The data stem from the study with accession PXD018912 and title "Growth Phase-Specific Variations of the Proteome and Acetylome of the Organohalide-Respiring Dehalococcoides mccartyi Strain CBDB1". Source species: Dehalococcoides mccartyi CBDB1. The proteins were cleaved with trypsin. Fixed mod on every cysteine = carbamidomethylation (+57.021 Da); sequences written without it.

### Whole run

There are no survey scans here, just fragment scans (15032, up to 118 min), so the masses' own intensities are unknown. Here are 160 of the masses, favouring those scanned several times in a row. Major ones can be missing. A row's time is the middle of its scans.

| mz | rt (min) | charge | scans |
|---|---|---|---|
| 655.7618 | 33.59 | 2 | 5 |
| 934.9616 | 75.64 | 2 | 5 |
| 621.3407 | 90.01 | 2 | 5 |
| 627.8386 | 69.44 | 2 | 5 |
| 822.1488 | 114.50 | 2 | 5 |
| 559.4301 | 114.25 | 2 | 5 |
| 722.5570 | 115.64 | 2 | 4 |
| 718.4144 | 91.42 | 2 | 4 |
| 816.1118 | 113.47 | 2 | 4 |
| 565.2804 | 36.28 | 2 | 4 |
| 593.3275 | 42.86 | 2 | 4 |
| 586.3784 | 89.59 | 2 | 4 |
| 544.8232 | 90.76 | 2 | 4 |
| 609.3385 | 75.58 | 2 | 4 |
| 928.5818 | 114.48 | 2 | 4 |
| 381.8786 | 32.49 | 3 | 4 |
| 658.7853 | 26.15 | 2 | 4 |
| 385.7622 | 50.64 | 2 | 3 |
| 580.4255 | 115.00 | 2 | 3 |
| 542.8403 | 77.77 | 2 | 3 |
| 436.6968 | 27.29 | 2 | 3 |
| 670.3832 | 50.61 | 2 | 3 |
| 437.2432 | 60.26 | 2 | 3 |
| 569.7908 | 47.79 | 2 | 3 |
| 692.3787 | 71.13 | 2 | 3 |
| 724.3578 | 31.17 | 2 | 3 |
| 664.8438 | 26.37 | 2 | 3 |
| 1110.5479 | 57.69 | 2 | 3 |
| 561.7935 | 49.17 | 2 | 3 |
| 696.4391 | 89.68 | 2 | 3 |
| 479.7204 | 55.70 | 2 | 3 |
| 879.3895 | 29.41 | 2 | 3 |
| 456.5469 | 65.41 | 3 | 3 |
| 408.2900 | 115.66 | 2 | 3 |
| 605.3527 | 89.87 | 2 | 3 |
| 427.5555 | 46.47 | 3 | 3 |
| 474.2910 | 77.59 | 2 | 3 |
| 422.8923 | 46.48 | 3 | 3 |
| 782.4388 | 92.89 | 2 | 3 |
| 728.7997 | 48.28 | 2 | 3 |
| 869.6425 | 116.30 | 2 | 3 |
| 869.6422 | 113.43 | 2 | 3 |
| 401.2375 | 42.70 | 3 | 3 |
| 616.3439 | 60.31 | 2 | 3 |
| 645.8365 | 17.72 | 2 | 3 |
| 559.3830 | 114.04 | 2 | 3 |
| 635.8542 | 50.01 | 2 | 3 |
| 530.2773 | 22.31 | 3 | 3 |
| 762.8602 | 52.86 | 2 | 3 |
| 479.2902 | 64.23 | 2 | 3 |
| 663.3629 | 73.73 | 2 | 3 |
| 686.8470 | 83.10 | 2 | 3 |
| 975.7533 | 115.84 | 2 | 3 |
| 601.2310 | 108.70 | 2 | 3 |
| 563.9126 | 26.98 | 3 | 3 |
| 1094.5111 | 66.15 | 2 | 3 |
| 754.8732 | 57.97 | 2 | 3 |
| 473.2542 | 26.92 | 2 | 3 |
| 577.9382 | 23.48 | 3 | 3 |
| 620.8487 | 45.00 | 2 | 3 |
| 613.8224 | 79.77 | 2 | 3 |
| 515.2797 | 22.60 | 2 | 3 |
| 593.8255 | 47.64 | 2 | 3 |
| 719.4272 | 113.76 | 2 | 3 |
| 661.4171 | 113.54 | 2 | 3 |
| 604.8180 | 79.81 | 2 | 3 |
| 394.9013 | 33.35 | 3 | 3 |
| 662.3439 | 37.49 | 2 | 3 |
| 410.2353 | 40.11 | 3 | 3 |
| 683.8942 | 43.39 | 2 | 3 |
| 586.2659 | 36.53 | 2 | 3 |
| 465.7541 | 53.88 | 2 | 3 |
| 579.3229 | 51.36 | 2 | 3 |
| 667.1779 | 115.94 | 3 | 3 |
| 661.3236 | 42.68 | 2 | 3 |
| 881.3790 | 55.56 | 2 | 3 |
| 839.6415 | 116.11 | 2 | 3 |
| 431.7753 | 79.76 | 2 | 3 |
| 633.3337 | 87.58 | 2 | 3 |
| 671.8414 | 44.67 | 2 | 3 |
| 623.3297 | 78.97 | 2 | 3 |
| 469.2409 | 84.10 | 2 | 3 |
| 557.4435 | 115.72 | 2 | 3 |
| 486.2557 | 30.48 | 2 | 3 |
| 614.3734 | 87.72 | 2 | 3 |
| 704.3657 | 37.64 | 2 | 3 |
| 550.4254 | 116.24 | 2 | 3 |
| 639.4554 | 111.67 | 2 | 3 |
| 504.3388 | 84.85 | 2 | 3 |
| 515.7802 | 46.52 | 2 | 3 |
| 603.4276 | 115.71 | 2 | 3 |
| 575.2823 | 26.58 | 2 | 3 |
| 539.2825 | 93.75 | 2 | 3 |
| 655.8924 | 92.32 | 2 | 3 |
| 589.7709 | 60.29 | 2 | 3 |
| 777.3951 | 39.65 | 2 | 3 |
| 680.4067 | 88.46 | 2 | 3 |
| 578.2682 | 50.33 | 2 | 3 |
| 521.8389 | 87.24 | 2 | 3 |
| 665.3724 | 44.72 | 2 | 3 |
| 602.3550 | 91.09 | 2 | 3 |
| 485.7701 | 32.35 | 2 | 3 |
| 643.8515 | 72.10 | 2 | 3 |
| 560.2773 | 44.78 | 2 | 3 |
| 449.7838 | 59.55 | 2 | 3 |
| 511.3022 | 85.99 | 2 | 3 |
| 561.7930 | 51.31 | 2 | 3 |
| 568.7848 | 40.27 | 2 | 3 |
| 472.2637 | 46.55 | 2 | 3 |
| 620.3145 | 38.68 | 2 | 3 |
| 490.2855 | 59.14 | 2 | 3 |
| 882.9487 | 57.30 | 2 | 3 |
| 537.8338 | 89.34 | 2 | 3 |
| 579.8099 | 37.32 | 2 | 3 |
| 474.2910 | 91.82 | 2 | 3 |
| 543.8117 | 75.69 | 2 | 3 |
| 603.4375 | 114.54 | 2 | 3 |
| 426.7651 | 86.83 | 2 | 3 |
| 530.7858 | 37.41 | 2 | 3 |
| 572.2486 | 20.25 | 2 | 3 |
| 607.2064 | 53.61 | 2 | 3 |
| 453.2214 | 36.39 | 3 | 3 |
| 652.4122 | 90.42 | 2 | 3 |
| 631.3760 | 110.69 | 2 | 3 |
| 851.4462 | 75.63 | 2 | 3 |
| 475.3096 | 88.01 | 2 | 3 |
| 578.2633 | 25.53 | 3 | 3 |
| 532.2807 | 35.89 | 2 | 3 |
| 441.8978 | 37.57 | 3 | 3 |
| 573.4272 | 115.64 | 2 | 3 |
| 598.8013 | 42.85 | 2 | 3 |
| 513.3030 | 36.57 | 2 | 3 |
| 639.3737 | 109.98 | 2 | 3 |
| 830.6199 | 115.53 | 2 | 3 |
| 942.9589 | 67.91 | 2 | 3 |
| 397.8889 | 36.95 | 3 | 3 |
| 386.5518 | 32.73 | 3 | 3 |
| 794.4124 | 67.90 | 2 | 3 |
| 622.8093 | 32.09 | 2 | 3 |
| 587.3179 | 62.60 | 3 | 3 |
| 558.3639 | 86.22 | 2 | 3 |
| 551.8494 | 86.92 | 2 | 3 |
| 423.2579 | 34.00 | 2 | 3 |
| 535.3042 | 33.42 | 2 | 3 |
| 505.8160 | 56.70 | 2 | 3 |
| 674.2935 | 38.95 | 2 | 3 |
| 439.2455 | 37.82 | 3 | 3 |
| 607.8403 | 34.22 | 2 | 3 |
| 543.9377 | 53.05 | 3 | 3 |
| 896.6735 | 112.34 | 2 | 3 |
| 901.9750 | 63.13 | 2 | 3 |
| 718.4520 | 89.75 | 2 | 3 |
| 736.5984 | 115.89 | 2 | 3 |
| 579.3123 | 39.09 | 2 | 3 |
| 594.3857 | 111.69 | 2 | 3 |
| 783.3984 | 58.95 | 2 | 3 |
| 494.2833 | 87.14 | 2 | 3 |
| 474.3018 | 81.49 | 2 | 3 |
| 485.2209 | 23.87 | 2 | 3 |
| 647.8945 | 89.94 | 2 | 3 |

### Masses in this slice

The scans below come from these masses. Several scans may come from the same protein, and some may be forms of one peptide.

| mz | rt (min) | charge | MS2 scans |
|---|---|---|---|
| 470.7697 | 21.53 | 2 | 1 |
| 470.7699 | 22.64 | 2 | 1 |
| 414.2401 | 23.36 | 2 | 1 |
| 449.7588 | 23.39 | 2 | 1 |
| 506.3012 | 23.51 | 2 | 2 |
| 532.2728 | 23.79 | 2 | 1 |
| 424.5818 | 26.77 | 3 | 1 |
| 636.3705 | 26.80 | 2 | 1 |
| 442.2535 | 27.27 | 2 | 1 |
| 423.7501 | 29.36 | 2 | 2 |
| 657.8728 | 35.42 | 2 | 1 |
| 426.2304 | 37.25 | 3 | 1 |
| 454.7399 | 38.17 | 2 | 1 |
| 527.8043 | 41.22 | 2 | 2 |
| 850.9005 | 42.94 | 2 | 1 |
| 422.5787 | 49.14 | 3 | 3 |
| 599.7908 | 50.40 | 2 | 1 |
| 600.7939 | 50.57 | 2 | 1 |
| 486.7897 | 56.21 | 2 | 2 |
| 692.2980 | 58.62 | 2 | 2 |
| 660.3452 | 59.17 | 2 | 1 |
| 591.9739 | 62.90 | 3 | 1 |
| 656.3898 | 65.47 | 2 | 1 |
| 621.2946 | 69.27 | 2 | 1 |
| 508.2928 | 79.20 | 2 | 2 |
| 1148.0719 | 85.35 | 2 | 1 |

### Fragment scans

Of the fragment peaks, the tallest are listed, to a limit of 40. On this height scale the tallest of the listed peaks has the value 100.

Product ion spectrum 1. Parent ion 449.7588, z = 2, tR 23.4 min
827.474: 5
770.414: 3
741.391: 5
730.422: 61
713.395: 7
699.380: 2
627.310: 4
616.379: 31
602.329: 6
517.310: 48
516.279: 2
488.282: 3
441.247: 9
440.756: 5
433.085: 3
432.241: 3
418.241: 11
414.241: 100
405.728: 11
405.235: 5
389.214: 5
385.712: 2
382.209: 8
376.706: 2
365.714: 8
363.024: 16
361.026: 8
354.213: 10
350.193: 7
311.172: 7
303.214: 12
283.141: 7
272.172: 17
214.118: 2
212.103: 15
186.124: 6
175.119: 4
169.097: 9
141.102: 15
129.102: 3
Suggested sequence: APNVVDRK
How sure: 99%
Competing matches: none
Protein: ATP synthase subunit alpha (atpA, Q3ZZT9)
Explained peaks:
mz,ion
129.102,y1-H2O+
141.102,a2+
169.097,b2+
186.124,int NV-CO
212.103,int PN
214.118,int NV
283.141,b3+
303.214,y2+
311.172,int PNV
354.213,a4+
365.714,y6++
376.706,b7++
382.209,b4+
405.235,y7-H2O++
405.728,y7-NH3++
414.241,y7++
418.241,y3+
440.756,precursor-H2O++
441.247,precursor-NH3++
517.310,y4+
616.379,y5+
713.395,y6-NH3+
730.422,y6+
827.474,y7+

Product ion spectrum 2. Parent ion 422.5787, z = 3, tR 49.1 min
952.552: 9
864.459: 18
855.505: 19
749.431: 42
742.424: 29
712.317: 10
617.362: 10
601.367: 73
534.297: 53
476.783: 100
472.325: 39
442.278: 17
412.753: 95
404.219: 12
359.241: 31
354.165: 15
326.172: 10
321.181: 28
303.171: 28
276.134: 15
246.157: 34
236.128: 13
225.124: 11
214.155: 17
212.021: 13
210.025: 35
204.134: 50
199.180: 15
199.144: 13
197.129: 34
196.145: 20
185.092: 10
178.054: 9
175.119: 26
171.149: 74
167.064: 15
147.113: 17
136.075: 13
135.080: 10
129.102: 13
Suggested sequence: VVDPLGRPLDGK
How sure: 99%
Competing matches: none
Protein: ATP synthase subunit alpha (atpA, Q3ZZT9)
Explained peaks:
mz,ion
129.102,y1-H2O+
147.113,y1+
171.149,a2+
199.144,b2+
204.134,y2+
326.172,int DPL
476.783,y9++
534.297,y10++
742.424,y7+
855.505,y8+
952.552,y9+

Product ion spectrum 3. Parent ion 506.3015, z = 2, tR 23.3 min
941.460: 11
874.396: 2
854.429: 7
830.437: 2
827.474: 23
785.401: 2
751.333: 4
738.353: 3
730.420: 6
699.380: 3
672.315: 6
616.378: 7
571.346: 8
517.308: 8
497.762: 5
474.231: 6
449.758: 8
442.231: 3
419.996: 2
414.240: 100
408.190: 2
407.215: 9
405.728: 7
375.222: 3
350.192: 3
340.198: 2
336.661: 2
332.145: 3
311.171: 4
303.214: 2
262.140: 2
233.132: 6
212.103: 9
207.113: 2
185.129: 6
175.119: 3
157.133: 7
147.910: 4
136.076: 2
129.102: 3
Against scan 1, this peptide measures about 113.09 Da heavier. Recurring here: that scan's y2+, y4+, y5+, y6+, y7+ and y7++.
Suggested sequence: IAPNVVDRK
How sure: 99%
Competing matches: none
Protein: ATP synthase subunit alpha (atpA, Q3ZZT9)
Explained peaks:
mz,ion
129.102,y1-H2O+
157.133,a2+
185.129,b2+
212.103,int PN
303.214,y2+
311.171,int PNV
405.728,y7-NH3++
414.240,y7++
449.758,y8++
517.308,y4+
616.378,y5+
730.420,y6+
827.474,y7+

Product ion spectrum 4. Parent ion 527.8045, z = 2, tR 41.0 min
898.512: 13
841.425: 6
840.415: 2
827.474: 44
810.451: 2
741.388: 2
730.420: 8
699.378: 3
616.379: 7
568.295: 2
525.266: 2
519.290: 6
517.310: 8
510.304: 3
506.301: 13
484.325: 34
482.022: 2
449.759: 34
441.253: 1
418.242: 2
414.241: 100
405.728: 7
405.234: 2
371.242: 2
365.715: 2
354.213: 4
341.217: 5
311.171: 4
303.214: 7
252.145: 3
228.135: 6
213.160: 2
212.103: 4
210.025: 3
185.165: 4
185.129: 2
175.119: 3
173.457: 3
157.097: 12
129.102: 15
Against scan 3, this peptide measures about 43.01 Da heavier. Recurring here: that scan's y2+, y4+, y5+, y6+, y7+, y7++ and y8++. Shifted by that mass: that scan's b2+ to 228.135.
Suggested sequence: (carb)-IAPNVVDRK
How sure: 85%
Competing matches: none
Protein: ATP synthase subunit alpha (atpA, Q3ZZT9)
Explained peaks:
mz,ion
129.102,a1+
157.097,b1+
212.103,int PN
228.135,b2+
303.214,y2+
311.171,int PNV
365.715,y6++
405.234,y7-H2O++
405.728,y7-NH3++
414.241,y7++
418.242,y3+
449.759,y8++
517.310,y4+
519.290,precursor-NH3++
525.266,int PNVVD
616.379,y5+
730.420,y6+
810.451,y7-NH3+
827.474,y7+
898.512,y8+

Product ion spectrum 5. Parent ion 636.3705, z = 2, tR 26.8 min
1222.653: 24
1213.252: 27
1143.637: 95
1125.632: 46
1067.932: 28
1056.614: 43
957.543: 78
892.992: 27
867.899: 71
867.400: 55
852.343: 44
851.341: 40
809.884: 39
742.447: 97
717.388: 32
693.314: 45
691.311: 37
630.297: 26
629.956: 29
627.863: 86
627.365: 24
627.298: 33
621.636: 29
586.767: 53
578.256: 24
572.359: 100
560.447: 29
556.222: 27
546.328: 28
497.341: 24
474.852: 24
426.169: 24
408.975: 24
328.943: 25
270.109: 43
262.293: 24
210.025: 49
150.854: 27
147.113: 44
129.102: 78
Suggested sequence: KSVNTPVQTGIK
How sure: 99%
Competing matches: none
Protein: ATP synthase subunit alpha (atpA, Q3ZZT9)
Explained peaks:
mz,ion
129.102,y1-H2O+
147.113,y1+
546.328,y5+
627.365,precursor-H2O++
627.863,precursor-NH3++
742.447,y7+
957.543,y9+
1056.614,y10+
1125.632,b11+
1143.637,y11+

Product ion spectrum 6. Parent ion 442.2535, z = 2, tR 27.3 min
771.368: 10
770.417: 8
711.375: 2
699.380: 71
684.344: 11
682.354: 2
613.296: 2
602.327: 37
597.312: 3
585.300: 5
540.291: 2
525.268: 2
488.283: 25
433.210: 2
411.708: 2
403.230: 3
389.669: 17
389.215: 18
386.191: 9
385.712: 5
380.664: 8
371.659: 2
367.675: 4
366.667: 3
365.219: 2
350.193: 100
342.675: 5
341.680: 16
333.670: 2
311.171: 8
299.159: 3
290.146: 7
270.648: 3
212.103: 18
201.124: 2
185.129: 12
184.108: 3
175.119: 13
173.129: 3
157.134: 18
Compared with scan 3, the neutral mass is about 128.10 Da lighter. Recurring here: scan 3's b2+. Shifted by that mass: that scan's y2+ to 175.119 (y1+ here), y4+ to 389.215 (y3+ here), y5+ to 488.283 (y4+ here), y6+ to 602.327 (y5+ here), y7+ to 699.380 (y6+ here).
Suggested sequence: IAPNVVDR
How sure: 99%
Competing matches: none
Protein: ATP synthase subunit alpha (atpA, Q3ZZT9)
Explained peaks:
mz,ion
157.134,a2+
175.119,y1+
184.108,int PN-CO
185.129,b2+
212.103,int PN
290.146,y2+
311.171,int PNV
341.680,y6-NH3++
350.193,y6++
385.712,y7++
389.215,y3+
488.283,y4+
525.268,int PNVVD
585.300,y5-NH3+
602.327,y5+
682.354,y6-NH3+
699.380,y6+
770.417,y7+

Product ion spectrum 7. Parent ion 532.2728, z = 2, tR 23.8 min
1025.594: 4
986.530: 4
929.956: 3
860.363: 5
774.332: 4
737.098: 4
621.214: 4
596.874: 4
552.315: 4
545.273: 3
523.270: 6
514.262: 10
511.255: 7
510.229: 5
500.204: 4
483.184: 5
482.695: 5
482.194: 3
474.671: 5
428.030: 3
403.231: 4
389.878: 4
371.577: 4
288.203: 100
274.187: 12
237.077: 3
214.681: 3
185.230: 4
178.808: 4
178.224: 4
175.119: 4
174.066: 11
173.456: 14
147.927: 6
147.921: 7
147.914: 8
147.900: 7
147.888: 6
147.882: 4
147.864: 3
Suggested sequence: none found

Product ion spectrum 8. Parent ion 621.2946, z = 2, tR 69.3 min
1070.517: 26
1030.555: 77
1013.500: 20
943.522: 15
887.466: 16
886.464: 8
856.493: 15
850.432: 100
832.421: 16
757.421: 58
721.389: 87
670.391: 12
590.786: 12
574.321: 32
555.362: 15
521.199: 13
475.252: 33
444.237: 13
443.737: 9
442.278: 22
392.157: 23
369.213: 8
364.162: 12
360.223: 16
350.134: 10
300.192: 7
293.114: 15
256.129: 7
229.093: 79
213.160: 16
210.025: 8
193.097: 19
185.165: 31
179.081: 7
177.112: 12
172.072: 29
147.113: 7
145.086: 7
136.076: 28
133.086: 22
Suggested sequence: (carb)-GAGYEFVDNVK
How sure: 90%
Competing matches: none
Protein: Elongation factor G (fusA, Q3ZZM6)
Explained peaks:
mz,ion
136.076,imm(Y)
147.113,y1+
172.072,b2+
229.093,b3+
293.114,int YE
350.134,int GYE
360.223,y3+
364.162,a4+
392.157,b4+
475.252,y4+
521.199,b5+
574.321,y5+
721.389,y6+
832.421,y7-H2O+
850.432,y7+
1013.500,y8+
1070.517,y9+

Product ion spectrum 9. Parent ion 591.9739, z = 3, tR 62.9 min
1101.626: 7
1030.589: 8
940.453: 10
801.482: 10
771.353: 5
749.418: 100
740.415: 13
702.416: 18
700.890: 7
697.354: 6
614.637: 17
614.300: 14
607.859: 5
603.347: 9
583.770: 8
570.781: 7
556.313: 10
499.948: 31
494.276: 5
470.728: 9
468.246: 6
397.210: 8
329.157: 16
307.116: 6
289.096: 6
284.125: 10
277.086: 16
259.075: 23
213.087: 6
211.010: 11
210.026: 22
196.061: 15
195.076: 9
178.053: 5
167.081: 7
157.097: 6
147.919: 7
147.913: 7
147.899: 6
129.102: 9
Suggested sequence: EM(ox)PGELATQVVEAAGKK
How sure: 99%
Competing matches: none
Protein: Elongation factor G (fusA, Q3ZZM6)
Explained peaks:
mz,ion
129.102,y1-H2O+
213.087,b2-CH4SO+
259.075,b2-H2O+
277.086,b2+
284.125,int PGE
397.210,int PGEL
468.246,int PGELA
499.948,y15+++
603.347,y6+
607.859,y12++
700.890,y14++
702.416,y7+
740.415,y15-H2O++
749.418,y15++
801.482,y8+
1030.589,y10+
1101.626,y11+

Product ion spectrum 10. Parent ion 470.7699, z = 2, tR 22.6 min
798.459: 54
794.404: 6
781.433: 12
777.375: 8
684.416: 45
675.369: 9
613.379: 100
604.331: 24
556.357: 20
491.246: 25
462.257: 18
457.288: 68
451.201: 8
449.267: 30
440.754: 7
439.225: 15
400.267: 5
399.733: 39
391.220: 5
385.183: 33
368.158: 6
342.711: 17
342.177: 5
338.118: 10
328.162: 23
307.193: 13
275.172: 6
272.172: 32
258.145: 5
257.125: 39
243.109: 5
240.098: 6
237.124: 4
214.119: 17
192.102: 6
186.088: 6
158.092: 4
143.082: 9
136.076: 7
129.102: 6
Suggested sequence: (carb)-VNAGVGKPR
How sure: 80%
Competing matches: none
Protein: Elongation factor G (fusA, Q3ZZM6), if the peptide is right
Explained peaks:
mz,ion
143.082,b1+
158.092,y1-NH3+
186.088,int NA
214.119,int GVG
240.098,b2-NH3+
243.109,int NAG
257.125,b2+
272.172,y2+
307.193,y6++
328.162,b3+
342.177,int NAGV
342.711,y7++
368.158,b4-NH3+
385.183,b4+
391.220,y8-NH3++
399.733,y8++
400.267,y3+
457.288,y4+
462.257,precursor-NH3++
556.357,y5+
613.379,y6+
684.416,y7+
781.433,y8-NH3+
798.459,y8+

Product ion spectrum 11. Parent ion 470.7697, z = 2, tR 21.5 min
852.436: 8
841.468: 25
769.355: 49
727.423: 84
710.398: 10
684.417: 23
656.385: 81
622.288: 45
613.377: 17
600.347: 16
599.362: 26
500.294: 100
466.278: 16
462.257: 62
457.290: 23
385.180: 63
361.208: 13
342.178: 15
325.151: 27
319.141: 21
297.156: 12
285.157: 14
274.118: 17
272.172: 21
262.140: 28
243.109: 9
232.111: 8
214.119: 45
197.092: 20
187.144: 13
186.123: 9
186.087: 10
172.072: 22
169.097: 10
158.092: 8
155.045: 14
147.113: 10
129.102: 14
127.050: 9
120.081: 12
Suggested sequence: VNAGVGK(carb)PR
How sure: 90%
Competing matches: none
Protein: Elongation factor G (fusA, Q3ZZM6)
Explained peaks:
mz,ion
158.092,y1-NH3+
186.087,int NA
186.123,a2+
197.092,b2-NH3+
214.119,b2+
243.109,int NAG
272.172,y2+
285.157,b3+
325.151,b4-NH3+
342.178,b4+
462.257,precursor-NH3++
500.294,y4+
599.362,y5+
656.385,y6+
710.398,y7-NH3+
727.423,y7+
841.468,y8+

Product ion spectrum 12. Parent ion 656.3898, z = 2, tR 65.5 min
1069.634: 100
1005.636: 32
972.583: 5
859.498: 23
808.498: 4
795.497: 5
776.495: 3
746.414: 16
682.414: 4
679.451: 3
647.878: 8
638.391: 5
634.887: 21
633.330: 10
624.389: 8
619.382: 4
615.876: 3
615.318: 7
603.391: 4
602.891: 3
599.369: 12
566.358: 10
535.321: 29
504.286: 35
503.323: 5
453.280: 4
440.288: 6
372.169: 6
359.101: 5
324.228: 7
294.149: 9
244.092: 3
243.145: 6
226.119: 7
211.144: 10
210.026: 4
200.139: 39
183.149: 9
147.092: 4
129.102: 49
Suggested sequence: (carb)-AKPILLEPIM(ox)K
How sure: 85%
Competing matches: none
Protein: Elongation factor G (fusA, Q3ZZM6)
Explained peaks:
mz,ion
129.102,y1-H2O+
183.149,int PI-CO
211.144,int PI
226.119,b2-NH3+
243.145,b2+
294.149,y2+
324.228,int PIL
440.288,y4-CH4SO+
453.280,b4+
503.323,y9-CH4SO++
504.286,y4+
535.321,y9++
566.358,int PILLE
599.369,y10++
615.318,y5-H2O+
624.389,precursor-CH4SO++
633.330,y5+
647.878,precursor-NH3++
679.451,b6+
682.414,y6-CH4SO+
746.414,y6+
795.497,y7-CH4SO+
808.498,b7+
859.498,y7+
972.583,y8+
1005.636,y9-CH4SO+
1069.634,y9+

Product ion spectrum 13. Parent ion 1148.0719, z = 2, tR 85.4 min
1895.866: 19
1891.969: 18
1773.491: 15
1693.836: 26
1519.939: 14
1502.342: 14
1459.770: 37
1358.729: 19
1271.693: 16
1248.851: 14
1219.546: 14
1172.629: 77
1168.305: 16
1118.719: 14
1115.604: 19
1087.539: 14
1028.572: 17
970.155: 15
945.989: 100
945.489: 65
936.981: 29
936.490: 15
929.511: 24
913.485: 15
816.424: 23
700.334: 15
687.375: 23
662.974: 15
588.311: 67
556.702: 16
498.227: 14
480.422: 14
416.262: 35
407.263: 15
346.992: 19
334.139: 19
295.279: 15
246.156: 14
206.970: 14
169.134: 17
Suggested sequence: EFGAPVSM(ox)TSVGSVIEVGDGIAR picked at isotope +1
How sure: 99%
Competing matches: none
Protein: ATP synthase subunit alpha (atpA, Q3ZZT9)
Explained peaks:
mz,ion
246.156,y2+
334.139,b3+
416.262,y4+
588.311,y6+
687.375,y7+
816.424,y8+
913.485,y19-CH4SO++
929.511,y9+
936.490,y19-H2O++
936.981,y19-NH3++
945.489,y19++
945.989,y19++ M+1
1028.572,y10+
1115.604,y11+
1172.629,y12+
1271.693,y13+
1358.729,y14+
1459.770,y15+
1693.836,y17+

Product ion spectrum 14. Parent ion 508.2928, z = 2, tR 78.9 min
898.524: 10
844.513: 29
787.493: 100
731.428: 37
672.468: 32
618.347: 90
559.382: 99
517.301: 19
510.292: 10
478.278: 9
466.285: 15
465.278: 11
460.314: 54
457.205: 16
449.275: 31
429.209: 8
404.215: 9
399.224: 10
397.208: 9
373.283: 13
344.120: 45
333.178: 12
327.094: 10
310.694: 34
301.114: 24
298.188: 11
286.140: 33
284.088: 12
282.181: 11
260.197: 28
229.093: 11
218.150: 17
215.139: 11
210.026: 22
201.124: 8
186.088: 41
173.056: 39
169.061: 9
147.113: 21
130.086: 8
Suggested sequence: (carb)-GQDIVSIIK
How sure: 90%
Competing matches: none
Protein: ATP synthase subunit alpha (atpA, Q3ZZT9)
Explained peaks:
mz,ion
130.086,y1-NH3+
147.113,y1+
201.124,int SI
229.093,b2+
260.197,y2+
327.094,b3-NH3+
344.120,b3+
373.283,y3+
429.209,a4+
449.275,y8-H2O++
457.205,b4+
460.314,y4+
559.382,y5+
672.468,y6+
787.493,y7+
898.524,y8-NH3+

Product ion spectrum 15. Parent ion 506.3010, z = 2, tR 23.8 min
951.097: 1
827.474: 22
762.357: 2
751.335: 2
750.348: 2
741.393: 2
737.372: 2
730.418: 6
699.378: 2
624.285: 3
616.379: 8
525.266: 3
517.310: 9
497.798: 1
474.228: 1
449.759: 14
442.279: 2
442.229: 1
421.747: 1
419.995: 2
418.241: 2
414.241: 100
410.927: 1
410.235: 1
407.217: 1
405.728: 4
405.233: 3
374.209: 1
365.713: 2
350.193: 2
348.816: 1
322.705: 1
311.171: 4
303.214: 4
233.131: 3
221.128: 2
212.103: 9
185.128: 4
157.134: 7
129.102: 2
Same precursor as scan 3. The peaks in common include that scan's b2+, y2+, y4+, y5+, y6+, y7+, y7++ and y8++.
Suggested sequence: IAPNVVDRK
How sure: 99%
Competing matches: none
Protein: ATP synthase subunit alpha (atpA, Q3ZZT9)
Explained peaks:
mz,ion
129.102,y1-H2O+
157.134,a2+
185.128,b2+
212.103,int PN
303.214,y2+
311.171,int PNV
365.713,y6++
405.233,y7-H2O++
405.728,y7-NH3++
414.241,y7++
418.241,y3+
449.759,y8++
517.310,y4+
525.266,int PNVVD
616.379,y5+
730.418,y6+
827.474,y7+

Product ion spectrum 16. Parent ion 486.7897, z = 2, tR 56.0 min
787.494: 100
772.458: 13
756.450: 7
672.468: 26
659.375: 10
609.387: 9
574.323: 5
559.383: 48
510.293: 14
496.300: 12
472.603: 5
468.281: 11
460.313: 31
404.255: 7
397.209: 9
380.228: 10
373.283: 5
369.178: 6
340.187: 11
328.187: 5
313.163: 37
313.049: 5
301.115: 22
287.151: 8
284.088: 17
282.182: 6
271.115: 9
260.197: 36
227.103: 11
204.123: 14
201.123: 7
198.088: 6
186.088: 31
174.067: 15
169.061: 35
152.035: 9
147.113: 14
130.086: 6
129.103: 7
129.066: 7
Compared with scan 14, the neutral mass is about 43.01 Da lighter. The peaks in common include scan 14's y1+, y2+, y3+, y4+, y5+, y6+ and y7+. Shifted by that mass: scan 14's b2+ to 186.088, b3+ to 301.115.
Suggested sequence: GQDIVSIIK
How sure: 99%
Competing matches: none
Protein: ATP synthase subunit alpha (atpA, Q3ZZT9)
Explained peaks:
mz,ion
129.103,y1-H2O+
130.086,y1-NH3+
147.113,y1+
169.061,b2-NH3+
186.088,b2+
201.123,int SI
260.197,y2+
284.088,b3-NH3+
301.115,b3+
328.187,int DIV
373.283,y3+
460.313,y4+
559.383,y5+
672.468,y6+
787.494,y7+

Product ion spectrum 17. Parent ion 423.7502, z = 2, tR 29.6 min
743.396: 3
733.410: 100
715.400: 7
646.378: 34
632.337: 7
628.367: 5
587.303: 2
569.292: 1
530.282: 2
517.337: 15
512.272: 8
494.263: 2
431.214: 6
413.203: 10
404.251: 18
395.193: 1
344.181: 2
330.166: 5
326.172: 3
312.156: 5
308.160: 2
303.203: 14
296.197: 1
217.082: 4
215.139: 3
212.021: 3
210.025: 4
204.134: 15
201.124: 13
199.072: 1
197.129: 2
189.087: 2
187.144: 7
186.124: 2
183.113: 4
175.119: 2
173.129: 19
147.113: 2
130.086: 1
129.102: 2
Suggested sequence: ISEITVGK
How sure: 99%
Competing matches: none
Protein: ATP synthase subunit alpha (atpA, Q3ZZT9)
Explained peaks:
mz,ion
129.102,y1-H2O+
130.086,y1-NH3+
147.113,y1+
173.129,a2+
183.113,b2-H2O+
186.124,y2-H2O+
187.144,int IT-CO
189.087,int SE-CO
197.129,int IT-H2O
199.072,int SE-H2O
201.124,b2+
204.134,y2+
215.139,int IT
217.082,int SE
303.203,y3+
312.156,b3-H2O+
326.172,int EIT-H2O
330.166,b3+
344.181,int EIT
404.251,y4+
431.214,int SEIT
517.337,y5+
628.367,y6-H2O+
646.378,y6+
715.400,y7-H2O+
733.410,y7+

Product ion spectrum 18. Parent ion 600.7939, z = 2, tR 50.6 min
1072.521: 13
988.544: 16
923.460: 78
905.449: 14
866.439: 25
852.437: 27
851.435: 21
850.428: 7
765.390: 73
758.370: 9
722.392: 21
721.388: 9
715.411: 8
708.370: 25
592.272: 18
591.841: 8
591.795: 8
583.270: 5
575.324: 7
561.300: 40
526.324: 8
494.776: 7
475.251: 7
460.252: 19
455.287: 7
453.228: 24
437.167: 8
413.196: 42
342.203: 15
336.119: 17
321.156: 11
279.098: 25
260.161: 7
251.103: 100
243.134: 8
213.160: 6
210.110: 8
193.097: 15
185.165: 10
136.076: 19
Suggested sequence: GAGYEFVDNVK picked at isotope +2
How sure: 75%
Competing matches: none
Protein: Elongation factor G (fusA, Q3ZZM6), if the peptide is right
Explained peaks:
mz,ion
136.076,imm(Y)
475.251,y4+
721.388,y6+
722.392,y6+ M+1
850.428,y7+
851.435,y7+ M+1
852.437,y7+ M+2

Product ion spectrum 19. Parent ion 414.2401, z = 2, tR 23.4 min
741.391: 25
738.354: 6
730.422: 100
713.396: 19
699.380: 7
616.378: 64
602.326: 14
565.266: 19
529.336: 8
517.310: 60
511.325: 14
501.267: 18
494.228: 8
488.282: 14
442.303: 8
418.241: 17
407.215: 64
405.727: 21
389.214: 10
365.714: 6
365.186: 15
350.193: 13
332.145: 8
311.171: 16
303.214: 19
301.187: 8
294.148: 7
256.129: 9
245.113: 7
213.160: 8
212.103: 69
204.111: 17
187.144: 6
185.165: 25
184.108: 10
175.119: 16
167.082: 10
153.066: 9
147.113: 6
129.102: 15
Against scan 1, the neutral mass is about 71.04 Da lighter. Recurring here: scan 1's y2+, y3+, y4+, y5+, y6+ and y6++. Moved by the same mass: scan 1's b3+ to 212.103 (b2+ here), b4+ to 311.171 (b3+ here).
Suggested sequence: PNVVDRK
How sure: 99%
Competing matches: none
Protein: ATP synthase subunit alpha (atpA, Q3ZZT9)
Explained peaks:
mz,ion
129.102,y1-H2O+
147.113,y1+
184.108,a2+
212.103,b2+
294.148,b3-NH3+
303.214,y2+
311.171,b3+
365.714,y6++
405.727,precursor-NH3++
418.241,y3+
517.310,y4+
616.378,y5+
713.396,y6-NH3+
730.422,y6+

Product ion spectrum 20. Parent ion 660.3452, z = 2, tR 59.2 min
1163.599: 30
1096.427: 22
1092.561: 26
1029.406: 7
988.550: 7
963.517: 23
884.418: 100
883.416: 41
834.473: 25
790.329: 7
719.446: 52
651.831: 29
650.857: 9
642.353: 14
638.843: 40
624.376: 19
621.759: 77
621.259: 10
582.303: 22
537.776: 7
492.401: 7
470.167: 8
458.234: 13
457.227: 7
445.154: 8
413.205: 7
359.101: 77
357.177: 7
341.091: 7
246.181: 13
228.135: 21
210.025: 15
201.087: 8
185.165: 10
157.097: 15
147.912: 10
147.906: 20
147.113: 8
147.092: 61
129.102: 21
Suggested sequence: (carb)-LAEEDPTFKVK
How sure: 85%
Competing matches: none
Protein: Elongation factor G (fusA, Q3ZZM6)
Explained peaks:
mz,ion
129.102,a1+
147.113,y1+
157.097,b1+
228.135,b2+
246.181,y2+
357.177,b3+
445.154,int AEED
537.776,y9-H2O++
582.303,y10++
651.831,precursor-NH3++
719.446,y6+
834.473,y7+
963.517,y8+
1092.561,y9+
1163.599,y10+

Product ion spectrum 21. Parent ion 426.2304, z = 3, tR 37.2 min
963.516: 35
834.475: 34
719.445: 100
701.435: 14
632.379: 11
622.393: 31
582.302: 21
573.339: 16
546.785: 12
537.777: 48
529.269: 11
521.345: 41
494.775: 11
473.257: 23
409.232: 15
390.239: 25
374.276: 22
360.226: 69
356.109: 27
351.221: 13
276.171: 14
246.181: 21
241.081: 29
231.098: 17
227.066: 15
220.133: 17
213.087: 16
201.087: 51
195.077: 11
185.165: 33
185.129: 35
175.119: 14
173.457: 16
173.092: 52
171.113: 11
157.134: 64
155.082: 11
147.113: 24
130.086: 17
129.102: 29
Against scan 20, this peptide measures about 43.01 Da lighter. Recurring here: scan 20's y1+, y2+, y6+, y7+, y8+ and y10++. Moved by the same mass: scan 20's b2+ to 185.129.
Suggested sequence: LAEEDPTFKVK
How sure: 99%
Competing matches: none
Protein: Elongation factor G (fusA, Q3ZZM6)
Explained peaks:
mz,ion
129.102,y1-H2O+
130.086,y1-NH3+
147.113,y1+
157.134,a2+
173.092,int AE-CO
185.129,b2+
201.087,int AE
213.087,int DP
246.181,y2+
276.171,int FK
351.221,y6-H2O++
360.226,y6++
374.276,y3+
473.257,y8-H2O++
521.345,y4+
537.777,y9-H2O++
546.785,y9++
573.339,int PTFKV
582.302,y10++
622.393,y5+
701.435,y6-H2O+
719.445,y6+
834.475,y7+
963.516,y8+

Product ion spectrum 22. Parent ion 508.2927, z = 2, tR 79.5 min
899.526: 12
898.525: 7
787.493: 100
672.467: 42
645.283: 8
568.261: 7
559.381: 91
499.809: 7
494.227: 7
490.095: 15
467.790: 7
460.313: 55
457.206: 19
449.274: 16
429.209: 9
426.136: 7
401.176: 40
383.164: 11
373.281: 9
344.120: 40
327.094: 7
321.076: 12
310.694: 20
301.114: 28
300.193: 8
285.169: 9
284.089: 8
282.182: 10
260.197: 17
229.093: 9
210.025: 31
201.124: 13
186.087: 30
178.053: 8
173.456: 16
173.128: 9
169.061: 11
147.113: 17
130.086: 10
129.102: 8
The same precursor as scan 14. Recurring here: that scan's b4+, y1+, y2+, y3+, y4+, y5+, y6+ and y7+.
Suggested sequence: (carb)-GQDIVSIIK
How sure: 90%
Competing matches: none
Protein: ATP synthase subunit alpha (atpA, Q3ZZT9)
Explained peaks:
mz,ion
129.102,y1-H2O+
130.086,y1-NH3+
147.113,y1+
173.128,int SI-CO
201.124,int SI
229.093,b2+
260.197,y2+
282.182,int IVS-H2O
300.193,int IVS
327.094,b3-NH3+
344.120,b3+
373.281,y3+
429.209,a4+
449.274,y8-H2O++
457.206,b4+
460.313,y4+
559.381,y5+
672.467,y6+
787.493,y7+
898.525,y8-NH3+

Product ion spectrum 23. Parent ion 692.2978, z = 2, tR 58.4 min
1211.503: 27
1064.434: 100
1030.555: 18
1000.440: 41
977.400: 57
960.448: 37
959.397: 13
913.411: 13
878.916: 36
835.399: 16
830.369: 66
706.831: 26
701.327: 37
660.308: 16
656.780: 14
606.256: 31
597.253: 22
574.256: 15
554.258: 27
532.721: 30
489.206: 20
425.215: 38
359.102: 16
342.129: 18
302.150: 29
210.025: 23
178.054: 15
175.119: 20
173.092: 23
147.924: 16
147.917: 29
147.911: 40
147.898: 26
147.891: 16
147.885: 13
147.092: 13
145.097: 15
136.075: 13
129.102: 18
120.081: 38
Suggested sequence: ATFSM(ox)EFESYR
How sure: 99%
Competing matches: none
Protein: Elongation factor G (fusA, Q3ZZM6)
Explained peaks:
mz,ion
120.081,imm(F)
136.075,imm(Y)
145.097,a2+
173.092,b2+
175.119,y1+
302.150,b3-H2O+
425.215,y3+
489.206,y7++
532.721,y8++
554.258,y4+
574.256,y9-CH4SO++
597.253,y9-H2O++
606.256,y9++
656.780,y10++
701.327,y5+
830.369,y6+
913.411,y7-CH4SO+
977.400,y7+
1000.440,y8-CH4SO+
1064.434,y8+
1211.503,y9+

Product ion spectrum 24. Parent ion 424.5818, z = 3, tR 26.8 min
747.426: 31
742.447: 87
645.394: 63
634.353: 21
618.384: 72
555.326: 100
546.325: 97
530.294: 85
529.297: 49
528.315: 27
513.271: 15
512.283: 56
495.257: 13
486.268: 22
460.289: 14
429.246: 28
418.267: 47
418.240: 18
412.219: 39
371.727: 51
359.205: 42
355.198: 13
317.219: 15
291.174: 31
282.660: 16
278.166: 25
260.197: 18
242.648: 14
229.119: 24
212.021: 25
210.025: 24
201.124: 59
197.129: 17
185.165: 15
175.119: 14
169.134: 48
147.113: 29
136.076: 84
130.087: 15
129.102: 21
The same neutral mass as scan 5, at another charge and at about the same time. Recurring here: scan 5's y1+, y5+ and y7+.
Suggested sequence: KSVNTPVQTGIK
How sure: 99%
Competing matches: none
Protein: ATP synthase subunit alpha (atpA, Q3ZZT9)
Explained peaks:
mz,ion
129.102,y1-H2O+
130.087,y1-NH3+
147.113,y1+
169.134,int PV-CO
197.129,int PV
201.124,y4-NH3++
260.197,y2+
317.219,y3+
355.198,b7-NH3++
371.727,y7++
412.219,b4-NH3+
418.267,y4+
429.246,b4+
512.283,b5-H2O+
513.271,b5-NH3+
528.315,y5-H2O+
529.297,y5-NH3+
530.294,b5+
546.325,y5+
645.394,y6+
742.447,y7+

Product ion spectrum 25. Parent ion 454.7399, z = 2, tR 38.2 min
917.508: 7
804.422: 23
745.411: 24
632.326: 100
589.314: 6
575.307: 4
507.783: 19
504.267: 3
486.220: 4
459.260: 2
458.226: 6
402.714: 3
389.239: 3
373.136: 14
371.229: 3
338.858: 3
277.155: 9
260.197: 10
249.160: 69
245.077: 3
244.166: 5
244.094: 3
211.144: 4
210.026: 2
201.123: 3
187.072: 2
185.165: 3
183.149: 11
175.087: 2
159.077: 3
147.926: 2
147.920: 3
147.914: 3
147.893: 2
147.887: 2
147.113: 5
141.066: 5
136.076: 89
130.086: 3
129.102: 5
Suggested sequence: YLGADEIK
How sure: 99%
Competing matches: none
Protein: Reductive dehalogenase homologous protein RdhA3 (Q67B92)
Explained peaks:
mz,ion
129.102,y1-H2O+
130.086,y1-NH3+
136.076,imm(Y)
147.113,y1+
159.077,int AD-CO
187.072,int AD
244.094,int GAD
245.077,int DE
249.160,a2+
260.197,y2+
277.155,b2+
371.229,y3-H2O+
373.136,int GADE
389.239,y3+
504.267,y4+
575.307,y5+
632.326,y6+
745.411,y7+

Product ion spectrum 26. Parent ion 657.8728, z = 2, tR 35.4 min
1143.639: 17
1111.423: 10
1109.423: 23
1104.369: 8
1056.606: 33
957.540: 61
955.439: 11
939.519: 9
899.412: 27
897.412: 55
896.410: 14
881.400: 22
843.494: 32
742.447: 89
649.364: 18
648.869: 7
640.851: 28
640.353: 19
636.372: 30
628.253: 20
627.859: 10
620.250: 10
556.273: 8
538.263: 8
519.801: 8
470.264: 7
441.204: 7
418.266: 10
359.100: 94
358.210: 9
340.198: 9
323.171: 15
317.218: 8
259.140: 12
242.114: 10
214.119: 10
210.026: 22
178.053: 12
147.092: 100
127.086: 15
Relative to scan 5, this peptide measures about 43.00 Da heavier. Shared peaks include scan 5's y7+, y9+, y10+ and y11+.
Suggested sequence: K(carb)SVNTPVQTGIK
How sure: 55%
Competing matches: (carb)-KSVNTPVQTGIK (prob. 30%)
Protein: ATP synthase subunit alpha (atpA, Q3ZZT9)
Explained peaks for the leading candidate:
mz,ion
242.114,b2-NH3+
259.140,b2+
317.218,y3+
340.198,b3-H2O+
358.210,b3+
418.266,y4+
470.264,y9-H2O++
519.801,y10-H2O++
556.273,b5-NH3+
648.869,precursor-H2O++
649.364,precursor-NH3++
742.447,y7+
843.494,y8+
939.519,y9-H2O+
957.540,y9+
1056.606,y10+
1143.639,y11+

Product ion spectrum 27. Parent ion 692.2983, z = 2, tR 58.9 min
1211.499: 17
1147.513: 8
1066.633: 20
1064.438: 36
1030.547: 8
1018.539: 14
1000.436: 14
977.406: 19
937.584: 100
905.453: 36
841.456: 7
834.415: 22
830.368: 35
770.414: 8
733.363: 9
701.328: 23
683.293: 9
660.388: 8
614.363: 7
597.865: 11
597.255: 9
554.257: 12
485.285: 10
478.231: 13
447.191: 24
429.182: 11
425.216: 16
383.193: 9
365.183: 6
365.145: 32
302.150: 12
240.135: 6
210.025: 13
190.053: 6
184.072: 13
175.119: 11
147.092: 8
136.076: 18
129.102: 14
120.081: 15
Same precursor as scan 23. Shared peaks include scan 23's y1+, y3+, y4+, y5+, y6+, y7+, y8+ and y9+.
Suggested sequence: ATFSM(ox)EFESYR
How sure: 99%
Competing matches: none
Protein: Elongation factor G (fusA, Q3ZZM6)
Explained peaks:
mz,ion
120.081,imm(F)
136.076,imm(Y)
175.119,y1+
302.150,b3-H2O+
425.216,y3+
554.257,y4+
597.255,y9-H2O++
683.293,precursor-H2O++
701.328,y5+
830.368,y6+
977.406,y7+
1000.436,y8-CH4SO+
1064.438,y8+
1147.513,y9-CH4SO+
1211.499,y9+

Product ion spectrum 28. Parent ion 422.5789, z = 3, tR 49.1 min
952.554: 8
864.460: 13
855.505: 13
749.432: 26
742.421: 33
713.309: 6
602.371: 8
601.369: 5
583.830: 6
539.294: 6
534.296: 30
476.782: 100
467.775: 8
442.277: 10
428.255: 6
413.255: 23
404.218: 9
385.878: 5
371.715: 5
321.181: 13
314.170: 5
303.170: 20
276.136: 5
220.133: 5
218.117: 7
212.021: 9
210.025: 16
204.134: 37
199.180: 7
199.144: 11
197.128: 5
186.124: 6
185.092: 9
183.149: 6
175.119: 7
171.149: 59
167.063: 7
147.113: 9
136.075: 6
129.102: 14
The same precursor as scan 2 and at about the same time. The peaks in common include that scan's b2+, y1+, y2+, y7+, y8+, y9+, y9++ and y10++.
Suggested sequence: VVDPLGRPLDGK
How sure: 99%
Competing matches: none
Protein: ATP synthase subunit alpha (atpA, Q3ZZT9)
Explained peaks:
mz,ion
129.102,y1-H2O+
147.113,y1+
171.149,a2+
186.124,y2-H2O+
199.144,b2+
204.134,y2+
314.170,b3+
371.715,y7++
428.255,y8++
467.775,y9-H2O++
476.782,y9++
534.296,y10++
583.830,y11++
742.421,y7+
855.505,y8+
952.554,y9+

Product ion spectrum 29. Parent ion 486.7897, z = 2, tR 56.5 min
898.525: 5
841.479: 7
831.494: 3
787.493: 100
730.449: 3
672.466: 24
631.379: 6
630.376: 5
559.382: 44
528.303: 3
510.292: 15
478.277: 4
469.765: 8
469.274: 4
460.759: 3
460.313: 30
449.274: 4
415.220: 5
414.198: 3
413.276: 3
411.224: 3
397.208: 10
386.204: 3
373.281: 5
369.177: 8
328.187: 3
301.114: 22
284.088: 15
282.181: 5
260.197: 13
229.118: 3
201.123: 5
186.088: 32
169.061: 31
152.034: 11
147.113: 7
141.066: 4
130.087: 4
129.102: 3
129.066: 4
Same precursor as scan 16. Recurring here: scan 16's b3+, y1+, y2+, y3+, y4+, y5+, y6+ and y7+.
Suggested sequence: GQDIVSIIK
How sure: 99%
Competing matches: none
Protein: ATP synthase subunit alpha (atpA, Q3ZZT9)
Explained peaks:
mz,ion
129.102,y1-H2O+
130.087,y1-NH3+
147.113,y1+
169.061,b2-NH3+
186.088,b2+
201.123,int SI
229.118,int DI
260.197,y2+
284.088,b3-NH3+
301.114,b3+
328.187,int DIV
373.281,y3+
386.204,a4+
413.276,int IVSI
414.198,b4+
415.220,int DIVS
449.274,y8-H2O++
460.313,y4+
478.277,precursor-NH3++
559.382,y5+
672.466,y6+
787.493,y7+
898.525,y8-NH3+

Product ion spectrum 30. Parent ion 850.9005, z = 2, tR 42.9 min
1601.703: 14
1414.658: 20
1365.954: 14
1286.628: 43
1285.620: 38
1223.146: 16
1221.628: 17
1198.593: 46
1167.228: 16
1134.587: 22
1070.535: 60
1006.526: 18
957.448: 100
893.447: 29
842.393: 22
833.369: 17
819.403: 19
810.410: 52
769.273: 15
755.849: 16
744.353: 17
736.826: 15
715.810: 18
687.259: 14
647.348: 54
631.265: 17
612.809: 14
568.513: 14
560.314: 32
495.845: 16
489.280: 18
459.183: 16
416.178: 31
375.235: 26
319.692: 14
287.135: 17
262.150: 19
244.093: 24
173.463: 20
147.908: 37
Suggested sequence: TANESQIM(ox)YSANLSR
How sure: 99%
Competing matches: none
Protein: Reductive dehalogenase homologous protein RdhA3 (Q67B92)
Explained peaks:
mz,ion
244.093,int NE
262.150,y2+
287.135,b3+
375.235,y3+
416.178,b4+
459.183,int NESQ
489.280,y4+
560.314,y5+
631.265,b6+
647.348,y6+
744.353,b7+
755.849,y13-H2O++
810.410,y7+
842.393,precursor-NH3++
893.447,y8-CH4SO+
957.448,y8+
1006.526,y9-CH4SO+
1070.535,y9+
1134.587,y10-CH4SO+
1198.593,y10+
1221.628,y11-CH4SO+
1285.620,y11+
1286.628,y11+ M+1
1414.658,y12+

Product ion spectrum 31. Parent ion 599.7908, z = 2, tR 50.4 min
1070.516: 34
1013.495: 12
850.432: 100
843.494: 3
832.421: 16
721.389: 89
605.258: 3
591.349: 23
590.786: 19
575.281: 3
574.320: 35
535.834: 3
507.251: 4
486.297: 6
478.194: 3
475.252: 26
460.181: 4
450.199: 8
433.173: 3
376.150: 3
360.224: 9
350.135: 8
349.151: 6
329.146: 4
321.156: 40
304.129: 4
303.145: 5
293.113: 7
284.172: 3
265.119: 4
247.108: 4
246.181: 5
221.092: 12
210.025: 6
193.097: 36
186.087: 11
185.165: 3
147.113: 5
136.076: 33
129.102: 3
Relative to scan 8, the neutral mass is about 43.01 Da lighter. The peaks in common include that scan's y1+, y3+, y4+, y5+, y6+, y7+, y8+ and y9+. Shifted by that mass: that scan's b3+ to 186.087, b4+ to 349.151, b5+ to 478.194.
Suggested sequence: GAGYEFVDNVK
How sure: 99%
Competing matches: none
Protein: Elongation factor G (fusA, Q3ZZM6)
Explained peaks:
mz,ion
129.102,y1-H2O+
136.076,imm(Y)
147.113,y1+
186.087,b3+
193.097,int GY-CO
221.092,int GY
246.181,y2+
265.119,int YE-CO
293.113,int YE
321.156,a4+
329.146,int VDN
349.151,b4+
350.135,int GYE
360.224,y3+
450.199,a5+
460.181,b5-H2O+
475.252,y4+
478.194,b5+
507.251,y8++
574.320,y5+
590.786,precursor-H2O++
721.389,y6+
832.421,y7-H2O+
850.432,y7+
1013.495,y8+
1070.516,y9+

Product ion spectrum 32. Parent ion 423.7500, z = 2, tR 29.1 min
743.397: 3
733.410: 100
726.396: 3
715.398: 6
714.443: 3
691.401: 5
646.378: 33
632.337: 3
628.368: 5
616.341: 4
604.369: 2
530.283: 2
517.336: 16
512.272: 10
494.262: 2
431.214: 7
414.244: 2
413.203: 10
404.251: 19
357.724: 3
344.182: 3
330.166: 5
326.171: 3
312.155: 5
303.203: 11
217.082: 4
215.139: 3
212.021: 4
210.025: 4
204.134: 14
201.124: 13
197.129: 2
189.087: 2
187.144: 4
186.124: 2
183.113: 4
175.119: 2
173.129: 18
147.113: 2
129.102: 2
Same precursor as scan 17. Recurring here: scan 17's b3+, y1+, y2+, y3+, y4+, y5+, y6+ and y7+.
Suggested sequence: ISEITVGK
How sure: 99%
Competing matches: none
Protein: ATP synthase subunit alpha (atpA, Q3ZZT9)
Explained peaks:
mz,ion
129.102,y1-H2O+
147.113,y1+
173.129,a2+
183.113,b2-H2O+
186.124,y2-H2O+
187.144,int IT-CO
189.087,int SE-CO
197.129,int IT-H2O
201.124,b2+
204.134,y2+
215.139,int IT
217.082,int SE
303.203,y3+
312.155,b3-H2O+
326.171,int EIT-H2O
330.166,b3+
344.182,int EIT
404.251,y4+
431.214,int SEIT
517.336,y5+
628.368,y6-H2O+
646.378,y6+
715.398,y7-H2O+
733.410,y7+

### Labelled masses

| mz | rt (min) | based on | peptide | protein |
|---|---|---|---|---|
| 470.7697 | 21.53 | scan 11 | VNAGVGK(carb)PR | fusA |
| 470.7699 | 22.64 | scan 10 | (carb)-VNAGVGKPR (uncertain) | fusA, if the peptide is right |
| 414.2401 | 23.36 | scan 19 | PNVVDRK | atpA |
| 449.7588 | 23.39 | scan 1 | APNVVDRK | atpA |
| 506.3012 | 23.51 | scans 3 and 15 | IAPNVVDRK | atpA |
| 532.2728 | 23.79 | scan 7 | unassigned | - |
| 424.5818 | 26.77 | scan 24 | KSVNTPVQTGIK | atpA |
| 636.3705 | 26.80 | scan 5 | KSVNTPVQTGIK | atpA |
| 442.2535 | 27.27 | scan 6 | IAPNVVDR | atpA |
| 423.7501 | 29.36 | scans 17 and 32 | ISEITVGK | atpA |
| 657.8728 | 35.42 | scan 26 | K(carb)SVNTPVQTGIK (site uncertain) | atpA |
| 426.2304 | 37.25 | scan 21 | LAEEDPTFKVK | fusA |
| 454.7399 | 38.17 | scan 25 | YLGADEIK | Reductive dehalogenase homologous protein RdhA3 (Q67B92) |
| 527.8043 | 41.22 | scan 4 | (carb)-IAPNVVDRK | atpA |
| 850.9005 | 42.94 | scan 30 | TANESQIM(ox)YSANLSR | Reductive dehalogenase homologous protein RdhA3 (Q67B92) |
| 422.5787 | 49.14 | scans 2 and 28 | VVDPLGRPLDGK | atpA |
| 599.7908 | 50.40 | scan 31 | GAGYEFVDNVK | fusA |
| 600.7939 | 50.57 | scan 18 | GAGYEFVDNVK picked at isotope +2 (uncertain) | fusA, if the peptide is right |
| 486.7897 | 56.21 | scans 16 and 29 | GQDIVSIIK | atpA |
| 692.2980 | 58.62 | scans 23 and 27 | ATFSM(ox)EFESYR | fusA |
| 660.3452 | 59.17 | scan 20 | (carb)-LAEEDPTFKVK | fusA |
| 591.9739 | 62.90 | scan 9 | EM(ox)PGELATQVVEAAGKK | fusA |
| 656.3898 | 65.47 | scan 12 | (carb)-AKPILLEPIM(ox)K | fusA |
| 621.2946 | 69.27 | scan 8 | (carb)-GAGYEFVDNVK | fusA |
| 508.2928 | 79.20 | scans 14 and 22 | (carb)-GQDIVSIIK | atpA |
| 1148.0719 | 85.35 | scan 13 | EFGAPVSM(ox)TSVGSVIEVGDGIAR picked at isotope +1 | atpA |

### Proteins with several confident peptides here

- Scans 1, 2, 3, 4, 5, 6, 13, 14, 15, 16, 17, 19, 22, 24, 26, 28, 29 and 32: 9 peptides of ATP synthase subunit alpha (atpA, Q3ZZT9). These scans cover residues 5-13, 18-40, 94-101, 107-118 and 132-151 of its 503 residues.
- Scans 8, 9, 11, 12, 20, 21, 23, 27 and 31: 6 peptides of Elongation factor G (fusA, Q3ZZM6). These scans cover residues 430-440, 471-479, 519-529, 596-606 and 666-693 of its 693 residues. Scans 10 and 18 may belong here too.
- Scans 25 and 30: 2 peptides of Reductive dehalogenase homologous protein RdhA3 (Q67B92). These scans cover residues 74-81 and 245-259 of its 482 residues.